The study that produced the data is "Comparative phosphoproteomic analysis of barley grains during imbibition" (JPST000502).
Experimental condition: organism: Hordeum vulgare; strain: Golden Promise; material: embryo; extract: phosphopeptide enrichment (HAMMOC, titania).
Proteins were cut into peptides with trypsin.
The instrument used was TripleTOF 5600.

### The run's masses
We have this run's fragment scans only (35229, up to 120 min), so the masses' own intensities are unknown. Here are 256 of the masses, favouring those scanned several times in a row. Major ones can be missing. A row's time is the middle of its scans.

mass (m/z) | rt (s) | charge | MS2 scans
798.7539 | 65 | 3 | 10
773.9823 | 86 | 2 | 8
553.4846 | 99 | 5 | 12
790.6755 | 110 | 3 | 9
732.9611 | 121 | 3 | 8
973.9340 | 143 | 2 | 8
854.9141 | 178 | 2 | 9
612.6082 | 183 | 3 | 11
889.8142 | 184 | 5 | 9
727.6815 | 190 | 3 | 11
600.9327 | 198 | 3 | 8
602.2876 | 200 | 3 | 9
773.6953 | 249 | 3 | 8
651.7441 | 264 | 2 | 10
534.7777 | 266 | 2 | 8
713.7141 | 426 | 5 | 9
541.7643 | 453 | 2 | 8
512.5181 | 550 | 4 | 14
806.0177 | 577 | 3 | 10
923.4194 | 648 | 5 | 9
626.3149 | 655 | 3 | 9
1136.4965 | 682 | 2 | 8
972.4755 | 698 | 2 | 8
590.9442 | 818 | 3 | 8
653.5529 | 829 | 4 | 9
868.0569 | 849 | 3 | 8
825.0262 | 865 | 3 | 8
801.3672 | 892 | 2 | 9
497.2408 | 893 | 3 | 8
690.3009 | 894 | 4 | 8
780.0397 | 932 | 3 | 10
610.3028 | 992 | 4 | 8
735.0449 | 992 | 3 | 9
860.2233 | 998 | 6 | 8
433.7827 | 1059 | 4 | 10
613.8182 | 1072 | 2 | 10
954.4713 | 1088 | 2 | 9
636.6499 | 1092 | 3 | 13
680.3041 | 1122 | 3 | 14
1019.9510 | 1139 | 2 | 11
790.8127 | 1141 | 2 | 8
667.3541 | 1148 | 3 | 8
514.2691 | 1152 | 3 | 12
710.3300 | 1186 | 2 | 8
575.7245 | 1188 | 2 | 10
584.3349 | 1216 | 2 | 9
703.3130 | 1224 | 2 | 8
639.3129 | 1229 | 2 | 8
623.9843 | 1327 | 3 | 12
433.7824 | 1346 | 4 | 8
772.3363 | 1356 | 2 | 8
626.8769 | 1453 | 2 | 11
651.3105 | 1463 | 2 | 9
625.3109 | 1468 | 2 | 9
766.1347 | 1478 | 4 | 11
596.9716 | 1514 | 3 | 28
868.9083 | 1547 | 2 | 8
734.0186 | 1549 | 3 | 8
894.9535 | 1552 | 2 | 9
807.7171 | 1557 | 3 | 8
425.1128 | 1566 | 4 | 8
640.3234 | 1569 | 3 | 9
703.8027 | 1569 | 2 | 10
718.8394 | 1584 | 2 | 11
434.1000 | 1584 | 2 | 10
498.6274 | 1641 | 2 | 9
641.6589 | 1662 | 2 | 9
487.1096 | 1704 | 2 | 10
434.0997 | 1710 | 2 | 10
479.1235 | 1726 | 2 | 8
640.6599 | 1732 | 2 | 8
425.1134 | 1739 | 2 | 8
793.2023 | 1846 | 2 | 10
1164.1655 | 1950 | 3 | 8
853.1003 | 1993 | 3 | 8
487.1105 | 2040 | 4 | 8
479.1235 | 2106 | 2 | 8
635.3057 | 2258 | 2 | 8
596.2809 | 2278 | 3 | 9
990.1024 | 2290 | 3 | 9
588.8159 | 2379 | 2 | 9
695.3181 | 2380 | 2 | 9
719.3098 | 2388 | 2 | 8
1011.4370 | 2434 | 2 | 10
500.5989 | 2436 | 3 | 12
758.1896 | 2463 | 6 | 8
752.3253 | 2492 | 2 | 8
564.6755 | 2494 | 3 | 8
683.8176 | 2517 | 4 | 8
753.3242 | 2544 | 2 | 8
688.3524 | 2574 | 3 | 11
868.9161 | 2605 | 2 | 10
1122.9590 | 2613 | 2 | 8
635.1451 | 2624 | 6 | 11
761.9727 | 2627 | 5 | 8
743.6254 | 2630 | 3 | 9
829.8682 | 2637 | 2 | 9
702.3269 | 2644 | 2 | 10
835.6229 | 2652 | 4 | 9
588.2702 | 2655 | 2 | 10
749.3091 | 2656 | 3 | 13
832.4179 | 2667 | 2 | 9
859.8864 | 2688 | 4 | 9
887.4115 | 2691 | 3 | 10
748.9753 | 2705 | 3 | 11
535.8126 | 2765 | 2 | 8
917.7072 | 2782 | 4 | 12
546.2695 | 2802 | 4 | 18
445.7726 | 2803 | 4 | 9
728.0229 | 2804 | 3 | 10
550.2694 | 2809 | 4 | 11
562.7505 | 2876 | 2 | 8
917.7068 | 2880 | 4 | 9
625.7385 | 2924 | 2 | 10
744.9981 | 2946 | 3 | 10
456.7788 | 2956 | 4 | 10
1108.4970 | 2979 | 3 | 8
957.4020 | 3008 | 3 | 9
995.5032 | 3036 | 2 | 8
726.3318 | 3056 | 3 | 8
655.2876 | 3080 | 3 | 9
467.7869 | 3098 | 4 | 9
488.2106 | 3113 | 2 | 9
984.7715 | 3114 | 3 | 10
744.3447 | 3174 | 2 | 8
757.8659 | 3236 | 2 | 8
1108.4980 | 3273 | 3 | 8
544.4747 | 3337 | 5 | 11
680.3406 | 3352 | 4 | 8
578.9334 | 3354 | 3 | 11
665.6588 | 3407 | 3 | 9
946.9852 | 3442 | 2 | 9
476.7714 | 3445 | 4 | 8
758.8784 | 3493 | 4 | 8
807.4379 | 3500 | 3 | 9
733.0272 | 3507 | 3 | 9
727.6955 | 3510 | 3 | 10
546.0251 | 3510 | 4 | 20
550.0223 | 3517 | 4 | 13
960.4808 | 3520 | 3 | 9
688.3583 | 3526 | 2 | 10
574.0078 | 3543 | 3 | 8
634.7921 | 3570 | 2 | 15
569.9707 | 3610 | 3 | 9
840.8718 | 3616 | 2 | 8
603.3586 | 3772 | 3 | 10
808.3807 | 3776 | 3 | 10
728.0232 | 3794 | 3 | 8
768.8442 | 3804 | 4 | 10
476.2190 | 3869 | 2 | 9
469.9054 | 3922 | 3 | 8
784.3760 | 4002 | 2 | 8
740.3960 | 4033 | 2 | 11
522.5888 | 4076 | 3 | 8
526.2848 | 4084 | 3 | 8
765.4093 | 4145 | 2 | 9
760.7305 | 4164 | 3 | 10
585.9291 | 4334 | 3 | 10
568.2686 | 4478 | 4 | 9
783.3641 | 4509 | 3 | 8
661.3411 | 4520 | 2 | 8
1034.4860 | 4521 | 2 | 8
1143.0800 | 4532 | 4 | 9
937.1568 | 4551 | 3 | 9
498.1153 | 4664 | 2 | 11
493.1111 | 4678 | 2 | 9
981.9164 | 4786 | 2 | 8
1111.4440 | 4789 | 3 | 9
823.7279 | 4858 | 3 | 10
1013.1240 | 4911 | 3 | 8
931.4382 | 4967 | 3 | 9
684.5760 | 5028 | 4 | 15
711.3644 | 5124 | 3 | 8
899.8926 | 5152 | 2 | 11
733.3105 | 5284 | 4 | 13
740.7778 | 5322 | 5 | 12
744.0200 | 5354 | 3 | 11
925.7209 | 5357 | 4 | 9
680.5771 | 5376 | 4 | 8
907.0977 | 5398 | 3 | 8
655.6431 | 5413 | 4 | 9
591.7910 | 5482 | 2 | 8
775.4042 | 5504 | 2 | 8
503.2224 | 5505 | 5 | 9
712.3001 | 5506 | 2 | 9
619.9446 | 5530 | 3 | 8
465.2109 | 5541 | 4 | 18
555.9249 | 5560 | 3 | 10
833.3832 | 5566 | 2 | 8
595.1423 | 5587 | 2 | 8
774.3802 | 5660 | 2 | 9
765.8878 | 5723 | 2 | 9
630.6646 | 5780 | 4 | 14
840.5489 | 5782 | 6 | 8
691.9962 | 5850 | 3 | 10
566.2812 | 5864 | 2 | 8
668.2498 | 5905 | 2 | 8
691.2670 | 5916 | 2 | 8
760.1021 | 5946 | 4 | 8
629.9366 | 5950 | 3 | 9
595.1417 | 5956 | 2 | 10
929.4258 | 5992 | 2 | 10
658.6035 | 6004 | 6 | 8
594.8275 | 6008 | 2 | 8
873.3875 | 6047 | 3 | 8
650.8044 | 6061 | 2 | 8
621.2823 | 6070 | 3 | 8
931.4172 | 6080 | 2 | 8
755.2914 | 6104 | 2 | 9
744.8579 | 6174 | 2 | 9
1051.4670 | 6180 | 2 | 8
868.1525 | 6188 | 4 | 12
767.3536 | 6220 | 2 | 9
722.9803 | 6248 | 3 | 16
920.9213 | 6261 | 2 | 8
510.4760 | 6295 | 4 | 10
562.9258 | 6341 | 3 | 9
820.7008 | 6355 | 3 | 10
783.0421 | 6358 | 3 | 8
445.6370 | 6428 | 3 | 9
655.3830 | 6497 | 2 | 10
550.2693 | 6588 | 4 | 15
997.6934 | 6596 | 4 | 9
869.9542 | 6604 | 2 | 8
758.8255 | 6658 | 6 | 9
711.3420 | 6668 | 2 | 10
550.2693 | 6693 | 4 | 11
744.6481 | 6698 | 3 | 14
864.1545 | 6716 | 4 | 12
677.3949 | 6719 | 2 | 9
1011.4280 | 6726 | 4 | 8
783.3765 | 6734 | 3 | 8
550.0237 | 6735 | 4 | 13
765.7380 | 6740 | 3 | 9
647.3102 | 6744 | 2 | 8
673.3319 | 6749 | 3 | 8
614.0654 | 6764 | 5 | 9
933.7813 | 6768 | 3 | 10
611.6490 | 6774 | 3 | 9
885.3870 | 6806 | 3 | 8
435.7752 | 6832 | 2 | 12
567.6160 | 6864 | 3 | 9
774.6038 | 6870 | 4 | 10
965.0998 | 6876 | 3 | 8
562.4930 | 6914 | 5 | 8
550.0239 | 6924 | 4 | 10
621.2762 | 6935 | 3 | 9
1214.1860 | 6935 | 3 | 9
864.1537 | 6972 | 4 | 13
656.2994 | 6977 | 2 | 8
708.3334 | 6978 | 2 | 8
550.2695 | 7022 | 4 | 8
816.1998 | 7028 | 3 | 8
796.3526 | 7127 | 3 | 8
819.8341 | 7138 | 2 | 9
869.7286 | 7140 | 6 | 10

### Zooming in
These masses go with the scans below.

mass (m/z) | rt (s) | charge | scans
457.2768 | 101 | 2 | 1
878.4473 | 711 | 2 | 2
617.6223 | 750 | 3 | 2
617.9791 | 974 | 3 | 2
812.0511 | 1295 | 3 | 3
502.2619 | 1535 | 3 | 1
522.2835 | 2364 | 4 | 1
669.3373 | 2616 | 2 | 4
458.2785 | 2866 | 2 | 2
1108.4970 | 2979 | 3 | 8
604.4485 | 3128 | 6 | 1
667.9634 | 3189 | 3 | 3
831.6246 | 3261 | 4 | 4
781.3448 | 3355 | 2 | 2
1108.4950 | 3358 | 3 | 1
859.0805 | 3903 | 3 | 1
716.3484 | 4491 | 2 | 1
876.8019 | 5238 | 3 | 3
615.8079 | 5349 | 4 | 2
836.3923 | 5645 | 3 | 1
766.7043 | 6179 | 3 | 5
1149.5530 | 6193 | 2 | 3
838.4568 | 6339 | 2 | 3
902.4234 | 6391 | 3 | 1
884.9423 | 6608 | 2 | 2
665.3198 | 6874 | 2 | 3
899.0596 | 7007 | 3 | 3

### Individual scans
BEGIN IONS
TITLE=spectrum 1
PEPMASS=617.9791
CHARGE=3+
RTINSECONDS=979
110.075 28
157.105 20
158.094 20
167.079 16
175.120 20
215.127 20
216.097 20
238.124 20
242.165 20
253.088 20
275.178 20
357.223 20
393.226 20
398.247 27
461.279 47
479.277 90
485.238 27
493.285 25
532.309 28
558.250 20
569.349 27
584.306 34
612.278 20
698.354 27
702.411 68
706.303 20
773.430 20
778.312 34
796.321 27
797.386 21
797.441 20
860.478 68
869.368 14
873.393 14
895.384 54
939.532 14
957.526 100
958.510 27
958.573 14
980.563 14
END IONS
Fragment assignments: 461.279 y4, 532.309 y5 +A, 702.411 y7 +GL, 860.478 y9 +SA, 957.526 y10 +P, 479.277 y10^2, 796.321 b7, 895.384 b8 +V, 939.532 y10-H2O, 698.354 b7-H3PO4, 778.312 b7-H2O, 216.097 int. SAG
Best hit: NVKS[+79.9663]EASVPSAGLASNLK
Certainty: 0.85

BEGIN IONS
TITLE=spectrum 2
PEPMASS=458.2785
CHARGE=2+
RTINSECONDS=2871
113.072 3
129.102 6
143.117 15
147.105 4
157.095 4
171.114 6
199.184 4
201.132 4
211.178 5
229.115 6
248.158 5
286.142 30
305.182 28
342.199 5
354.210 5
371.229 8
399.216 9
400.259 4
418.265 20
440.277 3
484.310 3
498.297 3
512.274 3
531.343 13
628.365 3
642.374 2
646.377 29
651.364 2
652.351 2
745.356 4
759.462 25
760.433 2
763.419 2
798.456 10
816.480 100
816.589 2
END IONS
Fragment assignments: 248.158 y2 +TK, 305.182 y3 +G, 418.265 y4 +L, 531.343 y5 +L, 646.377 y6 +D, 759.462 y7 +L, 816.480 y8 +G, 157.095 b2 +VG, 498.297 b5 +LDL, 400.259 y4-H2O, 628.365 y6-H2O, 371.229 y7-H2O^2, 129.102 a2, 143.117 int. GL-CO, 171.114 int. GL, 342.199 int. LDL
Best hit: VGLDLLGTK
Certainty: 0.99

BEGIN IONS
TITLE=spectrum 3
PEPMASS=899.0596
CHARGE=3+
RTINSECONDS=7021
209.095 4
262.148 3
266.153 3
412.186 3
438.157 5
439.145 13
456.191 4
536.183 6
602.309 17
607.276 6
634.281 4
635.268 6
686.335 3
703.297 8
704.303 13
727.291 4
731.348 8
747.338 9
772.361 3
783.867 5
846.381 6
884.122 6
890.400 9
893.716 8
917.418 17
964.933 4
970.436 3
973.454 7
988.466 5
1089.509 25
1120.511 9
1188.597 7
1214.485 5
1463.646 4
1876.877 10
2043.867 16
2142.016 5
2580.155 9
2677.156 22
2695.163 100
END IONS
Fragment assignments: 602.309 y5, 731.348 y6 +E, 846.381 y7 +D, 917.418 y8 +A, 988.466 y9 +A, 1089.509 y10 +T, 1188.597 y11 +V, 890.400 y18^2, 1876.877 y19 +P, 2043.867 y20 +S[+79.9663], 1120.511 y22^2 +PV, 970.436 y9-H2O, 973.454 y20-H3PO4^2, 2142.016 y22-H3PO4, 209.095 b2-NH3, 438.157 b4-H2O, 439.145 b4-NH3, 634.281 b6-H2O, 635.268 b6-NH3, 1214.485 b12-H2O, 2695.163 prec
Best hit: QPDDPVS[+79.9663]PSASASSTVTAADEPDKDK
Certainty: 0.85

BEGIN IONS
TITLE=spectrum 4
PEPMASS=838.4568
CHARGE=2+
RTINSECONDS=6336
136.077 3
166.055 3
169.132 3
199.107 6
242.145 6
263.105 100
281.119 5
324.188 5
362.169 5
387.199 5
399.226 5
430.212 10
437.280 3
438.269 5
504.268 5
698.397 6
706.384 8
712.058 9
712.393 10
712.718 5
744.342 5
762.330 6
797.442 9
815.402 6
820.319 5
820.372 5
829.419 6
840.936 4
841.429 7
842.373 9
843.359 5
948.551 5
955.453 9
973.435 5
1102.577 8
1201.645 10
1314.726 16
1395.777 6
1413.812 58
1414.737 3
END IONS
Fragment assignments: 166.055 y1 +M[+15.9949], 263.105 y2 +P, 362.169 y3 +V, 797.442 b9, 1201.645 b13, 1314.726 b14 +L, 1413.812 b15 +V, 199.107 y2-CH4SO, 1395.777 b15-H2O, 242.145 int. QI, 136.077 imm. Y
Best hit: VLVTGAAGQIGYALVPM[+15.9949]
Certainty: 0.50
Next best: VLVTGAAGQIGYALVP[+15.9949]M (prob. 0.20)

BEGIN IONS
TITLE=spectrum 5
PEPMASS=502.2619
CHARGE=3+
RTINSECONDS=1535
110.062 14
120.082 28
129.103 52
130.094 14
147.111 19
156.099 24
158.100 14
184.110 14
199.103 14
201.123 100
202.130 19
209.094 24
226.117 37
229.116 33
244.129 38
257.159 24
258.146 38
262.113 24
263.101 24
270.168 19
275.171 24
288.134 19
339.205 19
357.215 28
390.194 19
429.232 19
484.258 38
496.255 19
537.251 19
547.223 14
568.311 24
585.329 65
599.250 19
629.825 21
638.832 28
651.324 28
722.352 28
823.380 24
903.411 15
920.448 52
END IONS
Fragment assignments: 147.111 y1 +K, 275.171 y2 +Q, 390.194 y3 +D, 722.352 y6 +ANF, 823.380 y7 +T, 920.448 y8 +P, 638.832 y11^2 +DKL, 229.116 b2 +DL, 585.329 b5 +DKL, 129.103 y1-H2O, 257.159 y2-H2O, 258.146 y2-NH3, 903.411 y8-NH3, 629.825 y11-H2O^2, 201.123 a2, 496.255 prec-H2O^3, 244.129 int. DK, 263.101 int. FD, 357.215 int. LDK, 120.082 imm. F
Best hit: DLDKLPTANFDQK
Certainty: 0.99

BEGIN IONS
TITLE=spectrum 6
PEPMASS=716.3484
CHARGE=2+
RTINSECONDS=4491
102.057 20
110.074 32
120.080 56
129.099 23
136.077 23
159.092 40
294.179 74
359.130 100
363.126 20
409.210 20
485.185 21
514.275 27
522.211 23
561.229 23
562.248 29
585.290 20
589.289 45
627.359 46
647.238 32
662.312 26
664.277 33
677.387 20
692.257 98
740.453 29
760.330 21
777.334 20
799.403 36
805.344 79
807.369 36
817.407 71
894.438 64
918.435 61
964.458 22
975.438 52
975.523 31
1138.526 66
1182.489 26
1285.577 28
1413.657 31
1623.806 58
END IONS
Fragment assignments: 294.179 y2 +FK, 514.275 y4 +GY, 627.359 y5 +L, 692.257 b6, 805.344 b7 +L, 918.435 b8 +L, 975.438 b9 +G, 1138.526 b10 +Y, 1285.577 b11 +F, 110.074 imm. H, 120.080 imm. F, 136.077 imm. Y
Best hit: [-17.0265]-QAEENHLLGYFK
Certainty: 0.99

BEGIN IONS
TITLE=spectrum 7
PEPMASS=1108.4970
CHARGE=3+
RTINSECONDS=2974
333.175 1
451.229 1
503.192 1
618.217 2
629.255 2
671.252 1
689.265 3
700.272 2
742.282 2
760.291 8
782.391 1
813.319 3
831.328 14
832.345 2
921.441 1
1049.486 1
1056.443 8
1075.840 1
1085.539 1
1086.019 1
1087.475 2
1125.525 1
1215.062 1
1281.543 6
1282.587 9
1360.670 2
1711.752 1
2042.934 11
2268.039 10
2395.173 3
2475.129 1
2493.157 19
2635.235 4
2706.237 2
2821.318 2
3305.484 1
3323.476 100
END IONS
Fragment assignments: 333.175 y3 +EGK, 921.441 y8, 1049.486 y9 +Q, 1360.670 y12 +PLT, 1711.752 y15 +PSS[+79.9663], 2042.934 y18 +PPH, 2268.039 y21 +PGA, 2493.157 y23 +PQ, 1282.587 y24^2 +A, 2635.235 y25 +A, 2706.237 y26 +A, 2821.318 y27 +D, 503.192 b5, 618.217 b6 +D, 689.265 b7 +A, 760.291 b8 +A, 831.328 b9 +A, 1056.443 b11 +PQ, 1281.543 b14 +PGA, 1087.475 b22^2, 1085.539 y21-H3PO4^2, 1125.525 y21-H2O^2, 2395.173 y23-H3PO4, 2475.129 y23-H2O, 671.252 b7-H2O, 742.282 b8-H2O, 813.319 b9-H2O, 1075.840 prec-H3PO4^3, 3323.476 prec, 451.229 int. PQPGA
Best hit: AMDGQDAAAPQPGAPPHPSS[+79.9663]PLTQQAM[+15.9949]ELEGK
Certainty: 0.70
Next best: AMDGQDAAAPQPGAPPHPS[+79.9663]SPLTQQAM[+15.9949]ELEGK (prob. 0.15)

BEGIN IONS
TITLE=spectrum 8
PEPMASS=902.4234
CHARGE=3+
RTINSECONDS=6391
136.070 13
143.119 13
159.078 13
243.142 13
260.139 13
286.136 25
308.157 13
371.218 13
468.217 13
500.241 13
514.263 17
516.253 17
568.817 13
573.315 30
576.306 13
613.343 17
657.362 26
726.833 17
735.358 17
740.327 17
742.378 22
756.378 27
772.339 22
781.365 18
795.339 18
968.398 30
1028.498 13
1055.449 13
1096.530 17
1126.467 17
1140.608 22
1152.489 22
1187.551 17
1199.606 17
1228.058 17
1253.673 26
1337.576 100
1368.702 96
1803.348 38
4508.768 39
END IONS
Fragment assignments: 573.315 y5, 740.327 y6 +S[+79.9663], 968.398 y8 +NN, 1055.449 y9 +S, 1126.467 y10 +A, 1337.576 y12 +PN, 1096.530 y19^2, 286.136 b3 +GLD, 756.378 b7, 1140.608 b10 +LRD, 1253.673 b11 +I, 1368.702 b12 +D, 1028.498 y10-H3PO4, 143.119 a2, 159.078 int. AS, 514.263 int. ELRD
Best hit: GLDVELELRDIDPNASNNS[+79.9663]PDTLK
Certainty: 0.85

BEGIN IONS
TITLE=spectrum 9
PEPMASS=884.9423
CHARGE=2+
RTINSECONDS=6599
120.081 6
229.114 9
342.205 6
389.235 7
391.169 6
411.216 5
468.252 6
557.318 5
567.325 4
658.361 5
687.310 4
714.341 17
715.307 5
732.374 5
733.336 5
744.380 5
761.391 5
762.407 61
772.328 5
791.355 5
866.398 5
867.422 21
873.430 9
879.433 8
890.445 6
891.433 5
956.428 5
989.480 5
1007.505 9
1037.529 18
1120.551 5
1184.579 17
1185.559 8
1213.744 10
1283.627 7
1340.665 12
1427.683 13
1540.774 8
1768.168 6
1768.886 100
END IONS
Fragment assignments: 389.235 y3 +ELK, 762.407 y6 +PFE, 890.445 y7 +Q, 1037.529 y8 +F, 1184.579 y9 +M[+15.9949], 1283.627 y10 +V, 1340.665 y11 +G, 1427.683 y12 +S, 714.341 y12^2, 1540.774 y13 +L, 229.114 b2 +EV, 342.205 b3 +L, 732.374 b7, 879.433 b8 +F, 1007.505 b9 +Q, 744.380 y6-H2O, 873.430 y7-NH3, 411.216 b4-H2O, 468.252 b5-H2O, 567.325 b6-H2O, 989.480 b9-H2O, 1768.886 prec, 120.081 imm. F
Best hit: EVLSGVM[+15.9949]FQPFEELK
Certainty: 0.99

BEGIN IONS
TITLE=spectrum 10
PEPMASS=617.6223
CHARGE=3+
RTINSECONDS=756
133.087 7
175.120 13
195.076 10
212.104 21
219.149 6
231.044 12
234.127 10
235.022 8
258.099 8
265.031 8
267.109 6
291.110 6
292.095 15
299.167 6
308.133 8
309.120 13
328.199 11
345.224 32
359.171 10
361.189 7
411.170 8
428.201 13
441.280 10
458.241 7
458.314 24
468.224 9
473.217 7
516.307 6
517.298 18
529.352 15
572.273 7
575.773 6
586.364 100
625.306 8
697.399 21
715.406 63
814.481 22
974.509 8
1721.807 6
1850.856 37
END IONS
Fragment assignments: 175.120 y1 +R, 345.224 y3 +GI, 458.314 y4 +L, 529.352 y5 +A, 586.364 y6 +G, 715.406 y7 +E, 814.481 y8 +V, 212.104 b2 +NP, 473.217 b4 +NF, 572.273 b5 +V, 328.199 y3-NH3, 441.280 y4-NH3, 697.399 y7-H2O, 195.076 b2-NH3, 308.133 b3-H2O, 309.120 b3-NH3, 1850.856 prec, 359.171 int. PNF, 361.189 int. NFV, 458.241 int. PNFV
Best hit: NPNFVGC[+305.0682]VEGALGIR
Certainty: 0.75

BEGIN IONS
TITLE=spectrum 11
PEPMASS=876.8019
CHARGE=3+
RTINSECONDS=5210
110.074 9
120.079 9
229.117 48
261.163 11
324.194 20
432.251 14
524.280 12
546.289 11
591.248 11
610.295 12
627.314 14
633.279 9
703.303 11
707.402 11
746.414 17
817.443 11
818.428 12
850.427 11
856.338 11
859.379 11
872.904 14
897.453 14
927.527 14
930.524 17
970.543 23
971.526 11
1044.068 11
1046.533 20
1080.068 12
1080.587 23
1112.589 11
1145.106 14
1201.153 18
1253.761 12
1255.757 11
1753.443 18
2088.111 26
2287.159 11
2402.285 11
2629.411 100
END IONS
Fragment assignments: 432.251 y4, 546.289 y5 +N, 746.414 y7 +LS, 817.443 y8 +A, 930.524 y9 +L, 1253.761 y12 +PII, 970.543 y18^2, 1044.068 y19^2 +M[+15.9949], 2287.159 y21 +EA, 229.117 b2 +EV, 324.194 b3-H2O, 524.280 b5-H2O
Best hit: EVIEAM[+15.9949]SSINERPIILALSNPTSK
Certainty: 0.90

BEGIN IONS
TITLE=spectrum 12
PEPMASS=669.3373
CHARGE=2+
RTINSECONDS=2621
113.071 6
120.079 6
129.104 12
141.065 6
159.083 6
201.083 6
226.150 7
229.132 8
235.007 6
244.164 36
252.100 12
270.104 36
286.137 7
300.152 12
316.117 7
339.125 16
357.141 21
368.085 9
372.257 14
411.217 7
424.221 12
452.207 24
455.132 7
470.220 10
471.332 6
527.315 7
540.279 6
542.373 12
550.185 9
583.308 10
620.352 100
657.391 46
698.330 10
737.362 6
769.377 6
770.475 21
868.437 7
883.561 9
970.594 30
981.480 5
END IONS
Fragment assignments: 244.164 y2 +PK, 372.257 y3 +K, 471.332 y4 +V, 542.373 y5 +A, 657.391 y6 +D, 770.475 y7 +I, 883.561 y8 +L, 970.594 y9 +S, 368.085 b3 +S[+79.9663]AE, 129.104 y1-H2O, 141.065 b2-H3PO4, 270.104 b3-H3PO4, 357.141 b4-H3PO4, 470.220 b5-H3PO4, 550.185 b5-H2O, 583.308 b6-H3PO4, 698.330 b7-H3PO4, 769.377 b8-H3PO4, 868.437 b9-H3PO4, 620.352 prec-H3PO4^2, 300.152 int. IDA
Best hit: S[+79.9663]AESLIDAVKPK
Certainty: 0.99

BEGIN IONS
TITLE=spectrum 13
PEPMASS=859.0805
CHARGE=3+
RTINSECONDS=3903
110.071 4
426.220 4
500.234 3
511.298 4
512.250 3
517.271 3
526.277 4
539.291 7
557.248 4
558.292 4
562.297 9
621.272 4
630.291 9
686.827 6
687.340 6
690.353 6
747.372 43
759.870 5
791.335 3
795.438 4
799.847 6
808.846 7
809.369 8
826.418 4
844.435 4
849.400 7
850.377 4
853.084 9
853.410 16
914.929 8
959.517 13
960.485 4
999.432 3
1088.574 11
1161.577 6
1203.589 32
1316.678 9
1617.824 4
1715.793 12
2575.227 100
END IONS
Fragment assignments: 562.297 y5, 690.353 y6 +Q, 747.372 y7 +G, 959.517 y9 +VI, 1088.574 y10 +E, 1203.589 y11 +D, 1316.678 y12 +I, 630.291 b11^2, 686.827 b12^2 +I, 808.846 b14^2 +DE, 1715.793 b15 +V, 914.929 b16^2 +I, 539.291 b5-H3PO4, 999.432 b9-H2O, 500.234 b9-H2O^2, 517.271 b10-H3PO4^2, 557.248 b10-H2O^2, 1161.577 b11-H3PO4, 621.272 b11-H2O^2, 759.870 b14-H3PO4^2, 799.847 b14-H2O^2, 1617.824 b15-H3PO4, 849.400 b15-H2O^2, 826.418 prec-H3PO4^3, 853.084 prec-H2O^3, 853.410 prec-NH3^3, 2575.227 prec, 110.071 imm. H
Best hit: ERAS[+79.9663]IHGSVNQIDEVIGQAQSTR
Certainty: 0.65
Next best: ERASIHGS[+79.9663]VNQIDEVIGQAQSTR (prob. 0.25)

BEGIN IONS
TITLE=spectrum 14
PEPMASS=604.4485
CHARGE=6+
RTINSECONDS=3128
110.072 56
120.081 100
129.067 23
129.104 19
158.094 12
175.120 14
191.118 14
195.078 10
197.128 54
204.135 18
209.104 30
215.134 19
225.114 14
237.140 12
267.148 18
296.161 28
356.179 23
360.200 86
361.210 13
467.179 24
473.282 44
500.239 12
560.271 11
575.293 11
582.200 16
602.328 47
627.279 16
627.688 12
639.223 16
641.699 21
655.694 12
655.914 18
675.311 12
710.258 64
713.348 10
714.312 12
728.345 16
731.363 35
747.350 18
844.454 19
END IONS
Fragment assignments: none
Best hit: unknown

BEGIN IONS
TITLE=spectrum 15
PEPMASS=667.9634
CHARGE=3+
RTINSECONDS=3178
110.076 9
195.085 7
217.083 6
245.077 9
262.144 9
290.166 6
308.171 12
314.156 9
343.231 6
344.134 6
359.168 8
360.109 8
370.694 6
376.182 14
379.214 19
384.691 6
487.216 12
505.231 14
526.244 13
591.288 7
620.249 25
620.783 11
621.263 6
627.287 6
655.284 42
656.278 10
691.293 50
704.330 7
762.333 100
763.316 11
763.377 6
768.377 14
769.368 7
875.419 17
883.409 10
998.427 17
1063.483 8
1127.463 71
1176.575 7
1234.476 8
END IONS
Fragment assignments: 262.144 y2 +DK, 376.182 y3 +N, 505.231 y4 +E, 620.249 y5 +D, 691.293 y6 +A, 762.333 y7 +A, 875.419 y8 +I, 195.085 b2 +HG, 308.171 b3 +L, 379.214 b4 +A, 526.244 b5 +M[+15.9949], 655.284 b6 +E, 768.377 b7 +I, 384.691 b7^2, 883.409 b8 +D, 998.427 b9 +D, 1127.463 b10 +E, 620.783 b11^2 +I, 487.216 y4-H2O, 290.166 b3-H2O, 591.288 b6-CH4SO, 217.083 int. DE-CO, 245.077 int. DE
Best hit: HGLAM[+15.9949]EIDDEIAADENDK
Certainty: 0.99

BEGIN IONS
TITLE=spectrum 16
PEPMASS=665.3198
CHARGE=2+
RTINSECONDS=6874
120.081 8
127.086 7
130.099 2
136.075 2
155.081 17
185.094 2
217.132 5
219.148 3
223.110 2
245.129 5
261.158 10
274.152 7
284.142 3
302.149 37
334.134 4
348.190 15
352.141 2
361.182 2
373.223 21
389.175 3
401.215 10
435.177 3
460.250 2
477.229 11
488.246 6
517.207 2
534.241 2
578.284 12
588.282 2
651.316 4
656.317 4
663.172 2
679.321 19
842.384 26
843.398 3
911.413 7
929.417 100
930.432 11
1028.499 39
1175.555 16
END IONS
Fragment assignments: 261.158 y3 +GGK, 348.190 y4 +S, 477.229 y5 +E, 578.284 y6 +T, 679.321 y7 +T, 842.384 y8 +Y, 929.417 y9 +S, 1028.499 y10 +V, 1175.555 y11 +F, 588.282 y11^2, 155.081 b2 +GP, 302.149 b3 +F, 401.215 b4 +V, 488.246 b5 +S, 651.316 b6 +Y, 911.413 y9-H2O, 284.142 b3-H2O, 127.086 a2, 274.152 a3, 373.223 a4, 656.317 prec-H2O^2, 217.132 int. PF-CO, 245.129 int. PF, 120.081 imm. F, 136.075 imm. Y
Best hit: GPFVSYTTESGGK
Certainty: 0.99

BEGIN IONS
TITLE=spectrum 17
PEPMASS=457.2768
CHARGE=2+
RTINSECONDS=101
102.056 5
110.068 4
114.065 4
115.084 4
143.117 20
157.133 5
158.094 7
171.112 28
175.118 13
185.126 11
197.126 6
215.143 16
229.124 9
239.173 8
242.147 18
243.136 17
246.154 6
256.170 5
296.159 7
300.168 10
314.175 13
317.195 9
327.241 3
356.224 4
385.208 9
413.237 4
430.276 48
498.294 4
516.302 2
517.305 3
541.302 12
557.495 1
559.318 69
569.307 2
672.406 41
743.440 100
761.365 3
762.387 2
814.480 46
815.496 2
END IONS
Fragment assignments: 175.118 y1 +R, 246.154 y2 +A, 317.195 y3 +A, 430.276 y4 +L, 559.318 y5 +E, 672.406 y6 +L, 743.440 y7 +A, 814.480 y8 +A, 171.112 b2 +VA, 242.147 b3 +A, 158.094 y1-NH3, 300.168 y3-NH3, 541.302 y5-H2O, 143.117 a2, 385.208 int. AALE, 102.056 imm. E
Best hit: VAALELAAR
Certainty: 0.99

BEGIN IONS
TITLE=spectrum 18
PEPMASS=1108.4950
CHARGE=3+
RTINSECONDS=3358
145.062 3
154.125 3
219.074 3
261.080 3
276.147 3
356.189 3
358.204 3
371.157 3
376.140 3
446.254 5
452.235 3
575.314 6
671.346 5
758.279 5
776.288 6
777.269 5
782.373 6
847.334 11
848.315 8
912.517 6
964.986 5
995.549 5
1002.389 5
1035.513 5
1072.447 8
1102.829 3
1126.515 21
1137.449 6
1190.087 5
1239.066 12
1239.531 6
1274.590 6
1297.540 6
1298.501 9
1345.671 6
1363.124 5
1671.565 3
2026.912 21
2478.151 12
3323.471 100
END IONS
Fragment assignments: 446.254 y4, 575.314 y5 +E, 2026.912 y18, 1126.515 y21^2 +PGA, 1239.066 y23^2 +PQ, 1274.590 y24^2 +A, 776.288 b8, 847.334 b9 +A, 1072.447 b11 +PQ, 1297.540 b14 +PGA, 964.986 y18-H3PO4^2, 1190.087 y23-H3PO4^2, 758.279 b8-H2O, 1102.829 prec-NH3^3
Best hit: AM[+15.9949]DGQDAAAPQPGAPPHPSS[+79.9663]PLTQQAMELEGK
Certainty: 0.40
Next best: AM[+15.9949]DGQDAAAPQPGAPPHPSSPLT[+79.9663]QQAMELEGK (prob. 0.10); AM[+15.9949]DGQDAAAPQPGAPPHPS[+79.9663]SPLTQQAMELEGK (prob. 0.10)

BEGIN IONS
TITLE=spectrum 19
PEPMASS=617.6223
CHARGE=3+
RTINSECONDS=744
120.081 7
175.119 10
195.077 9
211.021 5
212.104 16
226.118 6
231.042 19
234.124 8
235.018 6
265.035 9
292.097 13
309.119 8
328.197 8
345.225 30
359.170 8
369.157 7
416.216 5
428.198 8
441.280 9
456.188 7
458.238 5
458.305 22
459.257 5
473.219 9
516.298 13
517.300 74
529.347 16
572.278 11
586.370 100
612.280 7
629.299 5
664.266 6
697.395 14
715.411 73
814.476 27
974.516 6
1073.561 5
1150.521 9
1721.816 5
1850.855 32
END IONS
Fragment assignments: 175.119 y1 +R, 345.225 y3 +GI, 458.305 y4 +L, 529.347 y5 +A, 586.370 y6 +G, 715.411 y7 +E, 814.476 y8 +V, 212.104 b2 +NP, 473.219 b4 +NF, 572.278 b5 +V, 629.299 b6 +G, 328.197 y3-NH3, 441.280 y4-NH3, 697.395 y7-H2O, 195.077 b2-NH3, 309.119 b3-NH3, 456.188 b4-NH3, 612.280 b6-NH3, 1850.855 prec, 359.170 int. PNF, 458.238 int. PNFV, 120.081 imm. F
Best hit: NPNFVGC[+305.0682]VEGALGIR
Certainty: 0.90

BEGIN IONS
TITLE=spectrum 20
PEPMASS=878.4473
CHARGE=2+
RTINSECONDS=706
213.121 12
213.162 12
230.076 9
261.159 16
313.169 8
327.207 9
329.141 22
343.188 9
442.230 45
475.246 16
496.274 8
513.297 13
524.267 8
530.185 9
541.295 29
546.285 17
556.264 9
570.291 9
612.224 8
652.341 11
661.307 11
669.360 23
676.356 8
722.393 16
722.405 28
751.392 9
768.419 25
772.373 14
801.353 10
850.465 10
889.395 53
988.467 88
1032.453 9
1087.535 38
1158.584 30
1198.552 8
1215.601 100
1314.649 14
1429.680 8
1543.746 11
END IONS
Fragment assignments: 261.159 y2 +NK, 475.246 y4 +DV, 546.285 y5 +A, 661.307 y6 +D, 889.395 y8 +NN, 988.467 y9 +V, 1087.535 y10 +V, 1158.584 y11 +A, 1215.601 y12 +G, 1314.649 y13 +V, 1429.680 y14 +D, 1543.746 y15 +N, 772.373 y15^2, 213.162 b2 +LV, 327.207 b3 +N, 442.230 b4 +D, 541.295 b5 +V, 669.360 b7 +GA, 768.419 b8 +V, 1198.552 y12-NH3, 524.267 b5-NH3, 652.341 b7-NH3, 751.392 b8-NH3, 850.465 b9-NH3, 230.076 int. ND
Best hit: LVNDVGAVVNNDADVNK
Certainty: 0.99

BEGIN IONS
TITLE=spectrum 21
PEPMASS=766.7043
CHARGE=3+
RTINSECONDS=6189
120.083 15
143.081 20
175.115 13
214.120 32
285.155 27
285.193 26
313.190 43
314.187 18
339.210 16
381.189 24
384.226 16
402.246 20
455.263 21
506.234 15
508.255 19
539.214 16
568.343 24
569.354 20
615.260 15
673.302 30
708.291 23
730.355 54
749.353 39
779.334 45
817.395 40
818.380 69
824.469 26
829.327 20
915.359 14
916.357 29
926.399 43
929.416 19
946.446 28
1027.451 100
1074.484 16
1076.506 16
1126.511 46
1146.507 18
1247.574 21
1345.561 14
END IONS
Fragment assignments: 402.246 y3 +NLR, 915.359 y8, 143.081 b2 +AA, 214.120 b3 +A, 313.190 b4 +V, 384.226 b5 +A, 455.263 b6 +A, 568.343 b7 +L, 730.355 y7-H3PO4, 817.395 y8-H3PO4, 1074.484 y10-H3PO4, 285.193 a4
Best hit: AAAVAALSSVLTAEQSGS[+79.9663]SDNLR
Certainty: 0.50
Next best: AAAVAALSSVLTAEQSGSS[+79.9663]DNLR (prob. 0.40)

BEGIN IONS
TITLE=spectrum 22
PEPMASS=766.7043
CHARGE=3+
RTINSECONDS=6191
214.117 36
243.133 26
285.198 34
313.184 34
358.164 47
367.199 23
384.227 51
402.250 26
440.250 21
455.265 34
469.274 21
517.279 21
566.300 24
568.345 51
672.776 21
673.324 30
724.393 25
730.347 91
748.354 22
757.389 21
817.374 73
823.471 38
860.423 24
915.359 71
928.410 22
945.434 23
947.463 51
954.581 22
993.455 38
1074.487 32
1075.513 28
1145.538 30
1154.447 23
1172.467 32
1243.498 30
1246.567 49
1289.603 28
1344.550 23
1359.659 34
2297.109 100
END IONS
Fragment assignments: 402.250 y3 +NLR, 517.279 y4 +D, 915.359 y8, 1172.467 y10 +EQ, 1243.498 y11 +A, 1344.550 y12 +T, 672.776 y12^2, 993.455 y19^2, 214.117 b3 +AAA, 313.184 b4 +V, 384.227 b5 +A, 455.265 b6 +A, 568.345 b7 +L, 954.581 b11, 673.324 y6-H3PO4, 730.347 y7-H3PO4, 817.374 y8-H3PO4, 945.434 y9-H3PO4, 1074.487 y10-H3PO4, 1154.447 y10-H2O, 1145.538 y11-H3PO4, 1246.567 y12-H3PO4, 1359.659 y13-H3PO4, 724.393 b9-H2O, 823.471 b10-H2O
Best hit: AAAVAALSSVLTAEQSGS[+79.9663]SDNLR
Certainty: 0.65
Next best: AAAVAALSSVLTAEQSGSS[+79.9663]DNLR (prob. 0.30)

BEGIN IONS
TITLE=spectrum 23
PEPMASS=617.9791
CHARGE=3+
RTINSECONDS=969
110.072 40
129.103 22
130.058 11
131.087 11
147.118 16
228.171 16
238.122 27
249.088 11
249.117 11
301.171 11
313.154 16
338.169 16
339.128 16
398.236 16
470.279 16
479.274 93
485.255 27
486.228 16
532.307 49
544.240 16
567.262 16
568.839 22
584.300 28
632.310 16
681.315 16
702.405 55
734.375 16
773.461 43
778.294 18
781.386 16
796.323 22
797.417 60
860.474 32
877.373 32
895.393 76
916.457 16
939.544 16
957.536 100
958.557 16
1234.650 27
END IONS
The same precursor as scan 1 and at about the same time. Recurring here: scan 1's b7, b8, y5, y7, y9, y10 and y10^2.
Fragment assignments: 532.307 y5, 702.405 y7 +GL, 773.461 y8 +A, 860.474 y9 +S, 957.536 y10 +P, 479.274 y10^2, 796.323 b7, 895.393 b8 +V, 129.103 y1-H2O, 939.544 y10-H2O, 797.417 b8-H3PO4, 877.373 b8-H2O, 228.171 int. VK
Best hit: NVKS[+79.9663]EASVPSAGLASNLK
Certainty: 0.85
Next best: NVKSEAS[+79.9663]VPSAGLASNLK (prob. 0.05)

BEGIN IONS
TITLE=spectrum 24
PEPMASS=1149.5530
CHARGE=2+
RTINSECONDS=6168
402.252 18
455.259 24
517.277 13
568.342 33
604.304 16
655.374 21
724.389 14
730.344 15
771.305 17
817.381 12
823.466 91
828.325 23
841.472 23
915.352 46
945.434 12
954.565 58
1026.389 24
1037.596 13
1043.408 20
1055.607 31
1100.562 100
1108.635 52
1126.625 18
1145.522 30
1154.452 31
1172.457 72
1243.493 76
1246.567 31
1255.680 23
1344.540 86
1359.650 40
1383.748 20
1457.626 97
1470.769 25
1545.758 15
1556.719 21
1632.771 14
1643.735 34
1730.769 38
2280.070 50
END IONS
Fragment assignments: 402.252 y3 +NLR, 517.277 y4 +D, 604.304 y5 +S, 771.305 y6 +S[+79.9663], 828.325 y7 +G, 915.352 y8 +S, 1043.408 y9 +Q, 1172.457 y10 +E, 1243.493 y11 +A, 1344.540 y12 +T, 1457.626 y13 +L, 1556.719 y14 +V, 1643.735 y15 +S, 1730.769 y16 +S, 455.259 b6, 568.342 b7 +L, 655.374 b8 +S, 841.472 b10 +SV, 954.565 b11 +L, 1055.607 b12 +T, 1126.625 b13 +A, 1255.680 b14 +E, 1383.748 b15 +Q, 1470.769 b16 +S, 730.344 y7-H3PO4, 817.381 y8-H3PO4, 945.434 y9-H3PO4, 1026.389 y9-NH3, 1154.452 y10-H2O, 1145.522 y11-H3PO4, 1246.567 y12-H3PO4, 1359.650 y13-H3PO4, 1545.758 y15-H3PO4, 1632.771 y16-H3PO4, 724.389 b9-H2O, 823.466 b10-H2O, 1037.596 b12-H2O, 1108.635 b13-H2O, 1100.562 prec-H3PO4^2
Best hit: AAAVAALSSVLTAEQSGS[+79.9663]SDNLR
Certainty: 0.90
Next best: AAAVAALSSVLTAEQSGSS[+79.9663]DNLR (prob. 0.10)

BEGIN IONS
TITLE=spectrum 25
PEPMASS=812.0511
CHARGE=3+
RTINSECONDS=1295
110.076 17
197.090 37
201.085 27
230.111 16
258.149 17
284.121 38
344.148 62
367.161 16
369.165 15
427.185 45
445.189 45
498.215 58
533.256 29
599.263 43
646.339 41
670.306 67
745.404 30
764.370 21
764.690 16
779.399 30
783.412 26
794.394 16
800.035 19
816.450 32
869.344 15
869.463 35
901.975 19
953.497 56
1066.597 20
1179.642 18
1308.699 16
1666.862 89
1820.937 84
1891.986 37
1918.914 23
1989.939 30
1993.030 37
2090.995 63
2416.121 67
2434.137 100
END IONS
Fragment assignments: 533.256 y4, 646.339 y5 +L, 745.404 y6 +V, 816.450 y7 +A, 953.497 y8 +H, 1066.597 y9 +L, 1308.699 y11 +EL, 783.412 y13^2 +QE, 1666.862 y14 +T, 869.463 y15^2 +A, 2090.995 y18 +T[+79.9663]AT, 764.370 y20^3 +AE, 344.148 b3 +[+42.0106]-TAE, 869.344 b8, 258.149 y2-NH3, 1820.937 y16-H2O, 1891.986 y17-H2O, 1993.030 y18-H3PO4, 197.090 b2-H2O, 427.185 b4-H3PO4, 498.215 b5-H3PO4, 599.263 b6-H3PO4, 670.306 b7-H3PO4, 779.399 prec-H3PO4^3, 2434.137 prec, 201.085 int. AE, 230.111 int. TQ
Best hit: [+42.0106]-TAET[+79.9663]ATATQEELLHAVLEEQK
Certainty: 0.70
Next best: [+42.0106]-TAETAT[+79.9663]ATQEELLHAVLEEQK (prob. 0.20); [+42.0106]-T[+79.9663]AETATATQEELLHAVLEEQK (prob. 0.05)

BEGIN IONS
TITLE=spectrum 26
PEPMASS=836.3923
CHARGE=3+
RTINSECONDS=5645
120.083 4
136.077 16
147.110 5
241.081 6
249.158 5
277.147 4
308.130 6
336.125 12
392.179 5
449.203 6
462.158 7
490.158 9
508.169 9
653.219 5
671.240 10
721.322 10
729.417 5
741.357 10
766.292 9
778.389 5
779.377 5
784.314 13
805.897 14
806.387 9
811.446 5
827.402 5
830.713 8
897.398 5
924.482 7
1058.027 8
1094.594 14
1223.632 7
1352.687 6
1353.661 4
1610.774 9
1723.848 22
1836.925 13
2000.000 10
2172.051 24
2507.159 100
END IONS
Fragment assignments: 147.110 y1 +K, 924.482 y8, 1094.594 y10 +GL, 1223.632 y11 +E, 1352.687 y12 +E, 741.357 y13^2 +E, 1610.774 y14 +E, 805.897 y14^2, 1723.848 y15 +I, 1836.925 y16 +L, 2000.000 y17 +Y, 1058.027 y18^2 +D, 2172.051 y19 +G, 336.125 b3 +N[+0.9840]GY, 508.169 b5 +GD, 671.240 b6 +Y, 784.314 b7 +L, 897.398 b8 +I, 490.158 b5-H2O, 653.219 b6-H2O, 766.292 b7-H2O, 308.130 a3, 830.713 prec-NH3^3, 2507.159 prec, 392.179 int. DYL, 449.203 int. GDYL, 136.077 imm. Y
Best hit: N[+0.9840]GYGDYLIEEEEGLNDHNVVVK
Certainty: 0.98

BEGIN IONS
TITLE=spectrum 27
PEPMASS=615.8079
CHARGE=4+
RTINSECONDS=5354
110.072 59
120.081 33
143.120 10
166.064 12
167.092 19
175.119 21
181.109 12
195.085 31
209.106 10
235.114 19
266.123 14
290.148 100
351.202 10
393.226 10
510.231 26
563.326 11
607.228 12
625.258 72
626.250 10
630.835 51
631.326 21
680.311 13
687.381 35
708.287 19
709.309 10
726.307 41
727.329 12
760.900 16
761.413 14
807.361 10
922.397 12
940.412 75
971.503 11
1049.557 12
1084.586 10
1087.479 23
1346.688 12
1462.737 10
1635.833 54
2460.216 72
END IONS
Fragment assignments: 175.119 y1 +R, 290.148 y2 +D, 630.835 y11^2, 687.381 y12^2 +I, 760.900 y13^2 +F, 1635.833 y14 +D, 195.085 b2 +HG, 510.231 b5 +LSD, 625.258 b6 +D, 726.307 b7 +T, 940.412 b9 +VD, 1087.479 b10 +F, 680.311 y5-H2O, 1049.557 y9-NH3, 708.287 b7-H2O, 807.361 b8-H2O, 922.397 b9-H2O, 167.092 a2, 2460.216 prec, 266.123 int. GHA, 393.226 int. HALA, 110.072 imm. H, 120.081 imm. F
Best hit: HGLSDDTVDFIGHALALHRDDR
Certainty: 0.90

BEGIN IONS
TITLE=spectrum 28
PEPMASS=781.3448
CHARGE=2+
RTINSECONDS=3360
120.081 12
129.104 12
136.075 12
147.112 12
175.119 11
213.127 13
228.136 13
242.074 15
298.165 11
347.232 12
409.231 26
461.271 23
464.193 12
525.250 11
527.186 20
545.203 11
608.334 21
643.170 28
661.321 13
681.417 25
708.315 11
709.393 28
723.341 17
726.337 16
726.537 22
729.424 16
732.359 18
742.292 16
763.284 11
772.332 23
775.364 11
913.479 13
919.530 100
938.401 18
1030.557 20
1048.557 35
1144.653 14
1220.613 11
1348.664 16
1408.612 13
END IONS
Fragment assignments: 147.112 y1 +K, 347.232 y3 +SL, 461.271 y4 +N, 608.334 y5 +F, 709.393 y6 +T, 919.530 y8 +PL, 1048.557 y9 +E, 1220.613 y11 +GD, 643.170 b6, 129.104 y1-H2O, 1030.557 y9-H2O, 732.359 prec-H3PO4^2, 772.332 prec-H2O^2, 120.081 imm. F
Best hit: SS[+79.9663]SGDEPLTFNSLK
Certainty: 0.40
Next best: S[+79.9663]SSGDEPLTFNSLK (prob. 0.30); SSS[+79.9663]GDEPLTFNSLK (prob. 0.30)

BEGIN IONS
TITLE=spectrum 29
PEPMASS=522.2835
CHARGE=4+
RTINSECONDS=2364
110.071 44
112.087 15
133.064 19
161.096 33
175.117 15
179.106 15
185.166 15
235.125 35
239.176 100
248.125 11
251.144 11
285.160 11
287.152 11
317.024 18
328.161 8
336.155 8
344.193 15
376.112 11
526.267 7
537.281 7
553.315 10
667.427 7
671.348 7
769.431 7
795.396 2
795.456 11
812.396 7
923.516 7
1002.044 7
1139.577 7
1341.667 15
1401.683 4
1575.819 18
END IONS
Fragment assignments: 175.117 y1 +R, 553.315 y4 +QHL, 795.456 y6 +EL, 923.516 y7 +Q, 1139.577 y9 +TD, 1341.667 y11 +TT, 671.348 y11^2, 1575.819 y13 +PH, 285.160 b3 +NGL, 110.071 imm. H, 112.087 imm. R-NH3
Best hit: NGLLLPHTTTDQELQHLR
Certainty: 0.90

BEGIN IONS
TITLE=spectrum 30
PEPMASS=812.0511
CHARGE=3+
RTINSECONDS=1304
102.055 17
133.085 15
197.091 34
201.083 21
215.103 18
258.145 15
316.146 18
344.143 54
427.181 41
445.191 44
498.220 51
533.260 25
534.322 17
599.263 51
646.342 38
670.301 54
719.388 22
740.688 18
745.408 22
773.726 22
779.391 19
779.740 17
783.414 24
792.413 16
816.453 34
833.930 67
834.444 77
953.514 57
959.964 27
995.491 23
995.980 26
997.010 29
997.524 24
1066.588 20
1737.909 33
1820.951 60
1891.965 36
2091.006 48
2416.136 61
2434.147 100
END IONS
Fragment assignments: 533.260 y4, 646.342 y5 +L, 745.408 y6 +V, 816.453 y7 +A, 953.514 y8 +H, 1066.588 y9 +L, 719.388 y12^2 +EEL, 783.414 y13^2 +Q, 833.930 y14^2 +T, 1737.909 y15 +A, 959.964 y16^2 +T[+79.9663], 995.491 y17^2 +A, 2091.006 y18 +T, 740.688 y19^3 +E, 215.103 b2 +[+42.0106]-TA, 344.143 b3 +E, 445.191 b4 +T, 258.145 y2-NH3, 1820.951 y16-H3PO4, 1891.965 y17-H3PO4, 997.010 y18-H3PO4^2, 197.091 b2-H2O, 427.181 b4-H2O, 498.220 b5-H2O, 599.263 b6-H3PO4, 670.301 b7-H3PO4, 316.146 a3, 779.391 prec-H3PO4^3, 2434.147 prec, 102.055 imm. E
Best hit: [+42.0106]-TAETAT[+79.9663]ATQEELLHAVLEEQK
Certainty: 0.85
Next best: [+42.0106]-TAET[+79.9663]ATATQEELLHAVLEEQK (prob. 0.10)

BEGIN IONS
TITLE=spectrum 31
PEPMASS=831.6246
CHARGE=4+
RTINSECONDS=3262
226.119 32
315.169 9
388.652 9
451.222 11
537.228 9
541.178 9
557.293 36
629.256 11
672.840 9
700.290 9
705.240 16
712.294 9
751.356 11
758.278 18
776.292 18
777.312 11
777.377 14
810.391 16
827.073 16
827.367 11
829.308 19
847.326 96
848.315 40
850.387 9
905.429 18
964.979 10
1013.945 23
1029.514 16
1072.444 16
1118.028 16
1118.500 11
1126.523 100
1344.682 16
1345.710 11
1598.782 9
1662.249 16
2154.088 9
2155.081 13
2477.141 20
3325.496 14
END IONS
Fragment assignments: 777.377 y7, 905.429 y8 +Q, 1344.682 y12, 672.840 y12^2, 1126.523 y21^2, 751.356 y21^3, 2477.141 y23 +PQ, 705.240 b7, 776.292 b8 +A, 847.326 b9 +A, 1072.444 b11 +PQ, 315.169 y3-H2O, 557.293 y5-H2O, 964.979 y18-H3PO4^2, 2154.088 y21-H3PO4, 1118.028 y21-NH3^2, 758.278 b8-H2O, 829.308 b9-H2O, 827.367 prec-NH3^4, 226.119 int. PQ, 2155.081 y21-H3PO4+i
Best hit: AM[+15.9949]DGQDAAAPQPGAPPHPSS[+79.9663]PLTQQAMELEGK
Certainty: 0.70
Next best: AM[+15.9949]DGQDAAAPQPGAPPHPS[+79.9663]SPLTQQAMELEGK (prob. 0.20)

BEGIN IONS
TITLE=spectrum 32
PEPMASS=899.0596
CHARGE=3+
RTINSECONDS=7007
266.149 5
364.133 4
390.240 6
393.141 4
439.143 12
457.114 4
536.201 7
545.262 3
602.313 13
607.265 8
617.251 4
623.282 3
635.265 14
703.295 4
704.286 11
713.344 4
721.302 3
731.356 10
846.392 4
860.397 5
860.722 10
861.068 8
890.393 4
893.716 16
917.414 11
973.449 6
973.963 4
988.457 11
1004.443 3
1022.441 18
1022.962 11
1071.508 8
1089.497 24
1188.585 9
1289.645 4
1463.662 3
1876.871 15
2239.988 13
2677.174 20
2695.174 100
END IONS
Same precursor as scan 3 and at about the same time. Recurring here: scan 3's y5, y6, y7, y8, y9, y10, y11 and y19.
Fragment assignments: 390.240 y3 +KDK, 602.313 y5 +PD, 731.356 y6 +E, 846.392 y7 +D, 917.414 y8 +A, 988.457 y9 +A, 1089.497 y10 +T, 545.262 y10^2, 1188.585 y11 +V, 1289.645 y12 +T, 1463.662 y14 +SS, 1876.871 y19, 1022.441 y20^2 +S[+79.9663], 2239.988 y22 +PV, 713.344 y6-H2O, 1071.508 y10-H2O, 973.449 y20-H3PO4^2, 439.143 b4-NH3, 536.201 b5-NH3, 635.265 b6-NH3, 721.302 b7-H3PO4, 2695.174 prec
Best hit: QPDDPVS[+79.9663]PSASASSTVTAADEPDKDK
Certainty: 0.90

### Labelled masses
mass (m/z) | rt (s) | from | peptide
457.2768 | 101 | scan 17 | VAALELAAR
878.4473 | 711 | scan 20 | LVNDVGAVVNNDADVNK
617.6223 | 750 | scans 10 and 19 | NPNFVGC[+305.0682]VEGALGIR
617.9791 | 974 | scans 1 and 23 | NVKS[+79.9663]EASVPSAGLASNLK
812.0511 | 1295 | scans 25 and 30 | [+42.0106]-TAETAT[+79.9663]ATQEELLHAVLEEQK (site uncertain)
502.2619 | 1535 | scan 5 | DLDKLPTANFDQK
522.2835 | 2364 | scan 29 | NGLLLPHTTTDQELQHLR
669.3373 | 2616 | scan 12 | S[+79.9663]AESLIDAVKPK
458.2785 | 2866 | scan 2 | VGLDLLGTK
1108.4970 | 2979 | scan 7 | AMDGQDAAAPQPGAPPHPSS[+79.9663]PLTQQAM[+15.9949]ELEGK (site uncertain)
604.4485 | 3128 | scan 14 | no label
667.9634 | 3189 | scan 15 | HGLAM[+15.9949]EIDDEIAADENDK
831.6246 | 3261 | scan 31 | AM[+15.9949]DGQDAAAPQPGAPPHPSS[+79.9663]PLTQQAMELEGK (site uncertain)
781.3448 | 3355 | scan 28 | SS[+79.9663]SGDEPLTFNSLK (site uncertain)
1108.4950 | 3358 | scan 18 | AM[+15.9949]DGQDAAAPQPGAPPHPSS[+79.9663]PLTQQAMELEGK (only a guess)
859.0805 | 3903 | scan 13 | ERAS[+79.9663]IHGSVNQIDEVIGQAQSTR (site uncertain)
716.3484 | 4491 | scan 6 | [-17.0265]-QAEENHLLGYFK
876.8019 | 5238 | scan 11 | EVIEAM[+15.9949]SSINERPIILALSNPTSK
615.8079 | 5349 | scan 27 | HGLSDDTVDFIGHALALHRDDR
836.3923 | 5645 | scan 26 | N[+0.9840]GYGDYLIEEEEGLNDHNVVVK
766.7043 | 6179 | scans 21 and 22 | AAAVAALSSVLTAEQSGS[+79.9663]SDNLR (site uncertain)
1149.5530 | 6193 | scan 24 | AAAVAALSSVLTAEQSGS[+79.9663]SDNLR (site uncertain)
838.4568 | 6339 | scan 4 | VLVTGAAGQIGYALVPM[+15.9949] (only a guess)
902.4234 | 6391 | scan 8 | GLDVELELRDIDPNASNNS[+79.9663]PDTLK
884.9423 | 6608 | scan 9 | EVLSGVM[+15.9949]FQPFEELK
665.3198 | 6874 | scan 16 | GPFVSYTTESGGK
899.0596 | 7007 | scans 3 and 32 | QPDDPVS[+79.9663]PSASASSTVTAADEPDKDK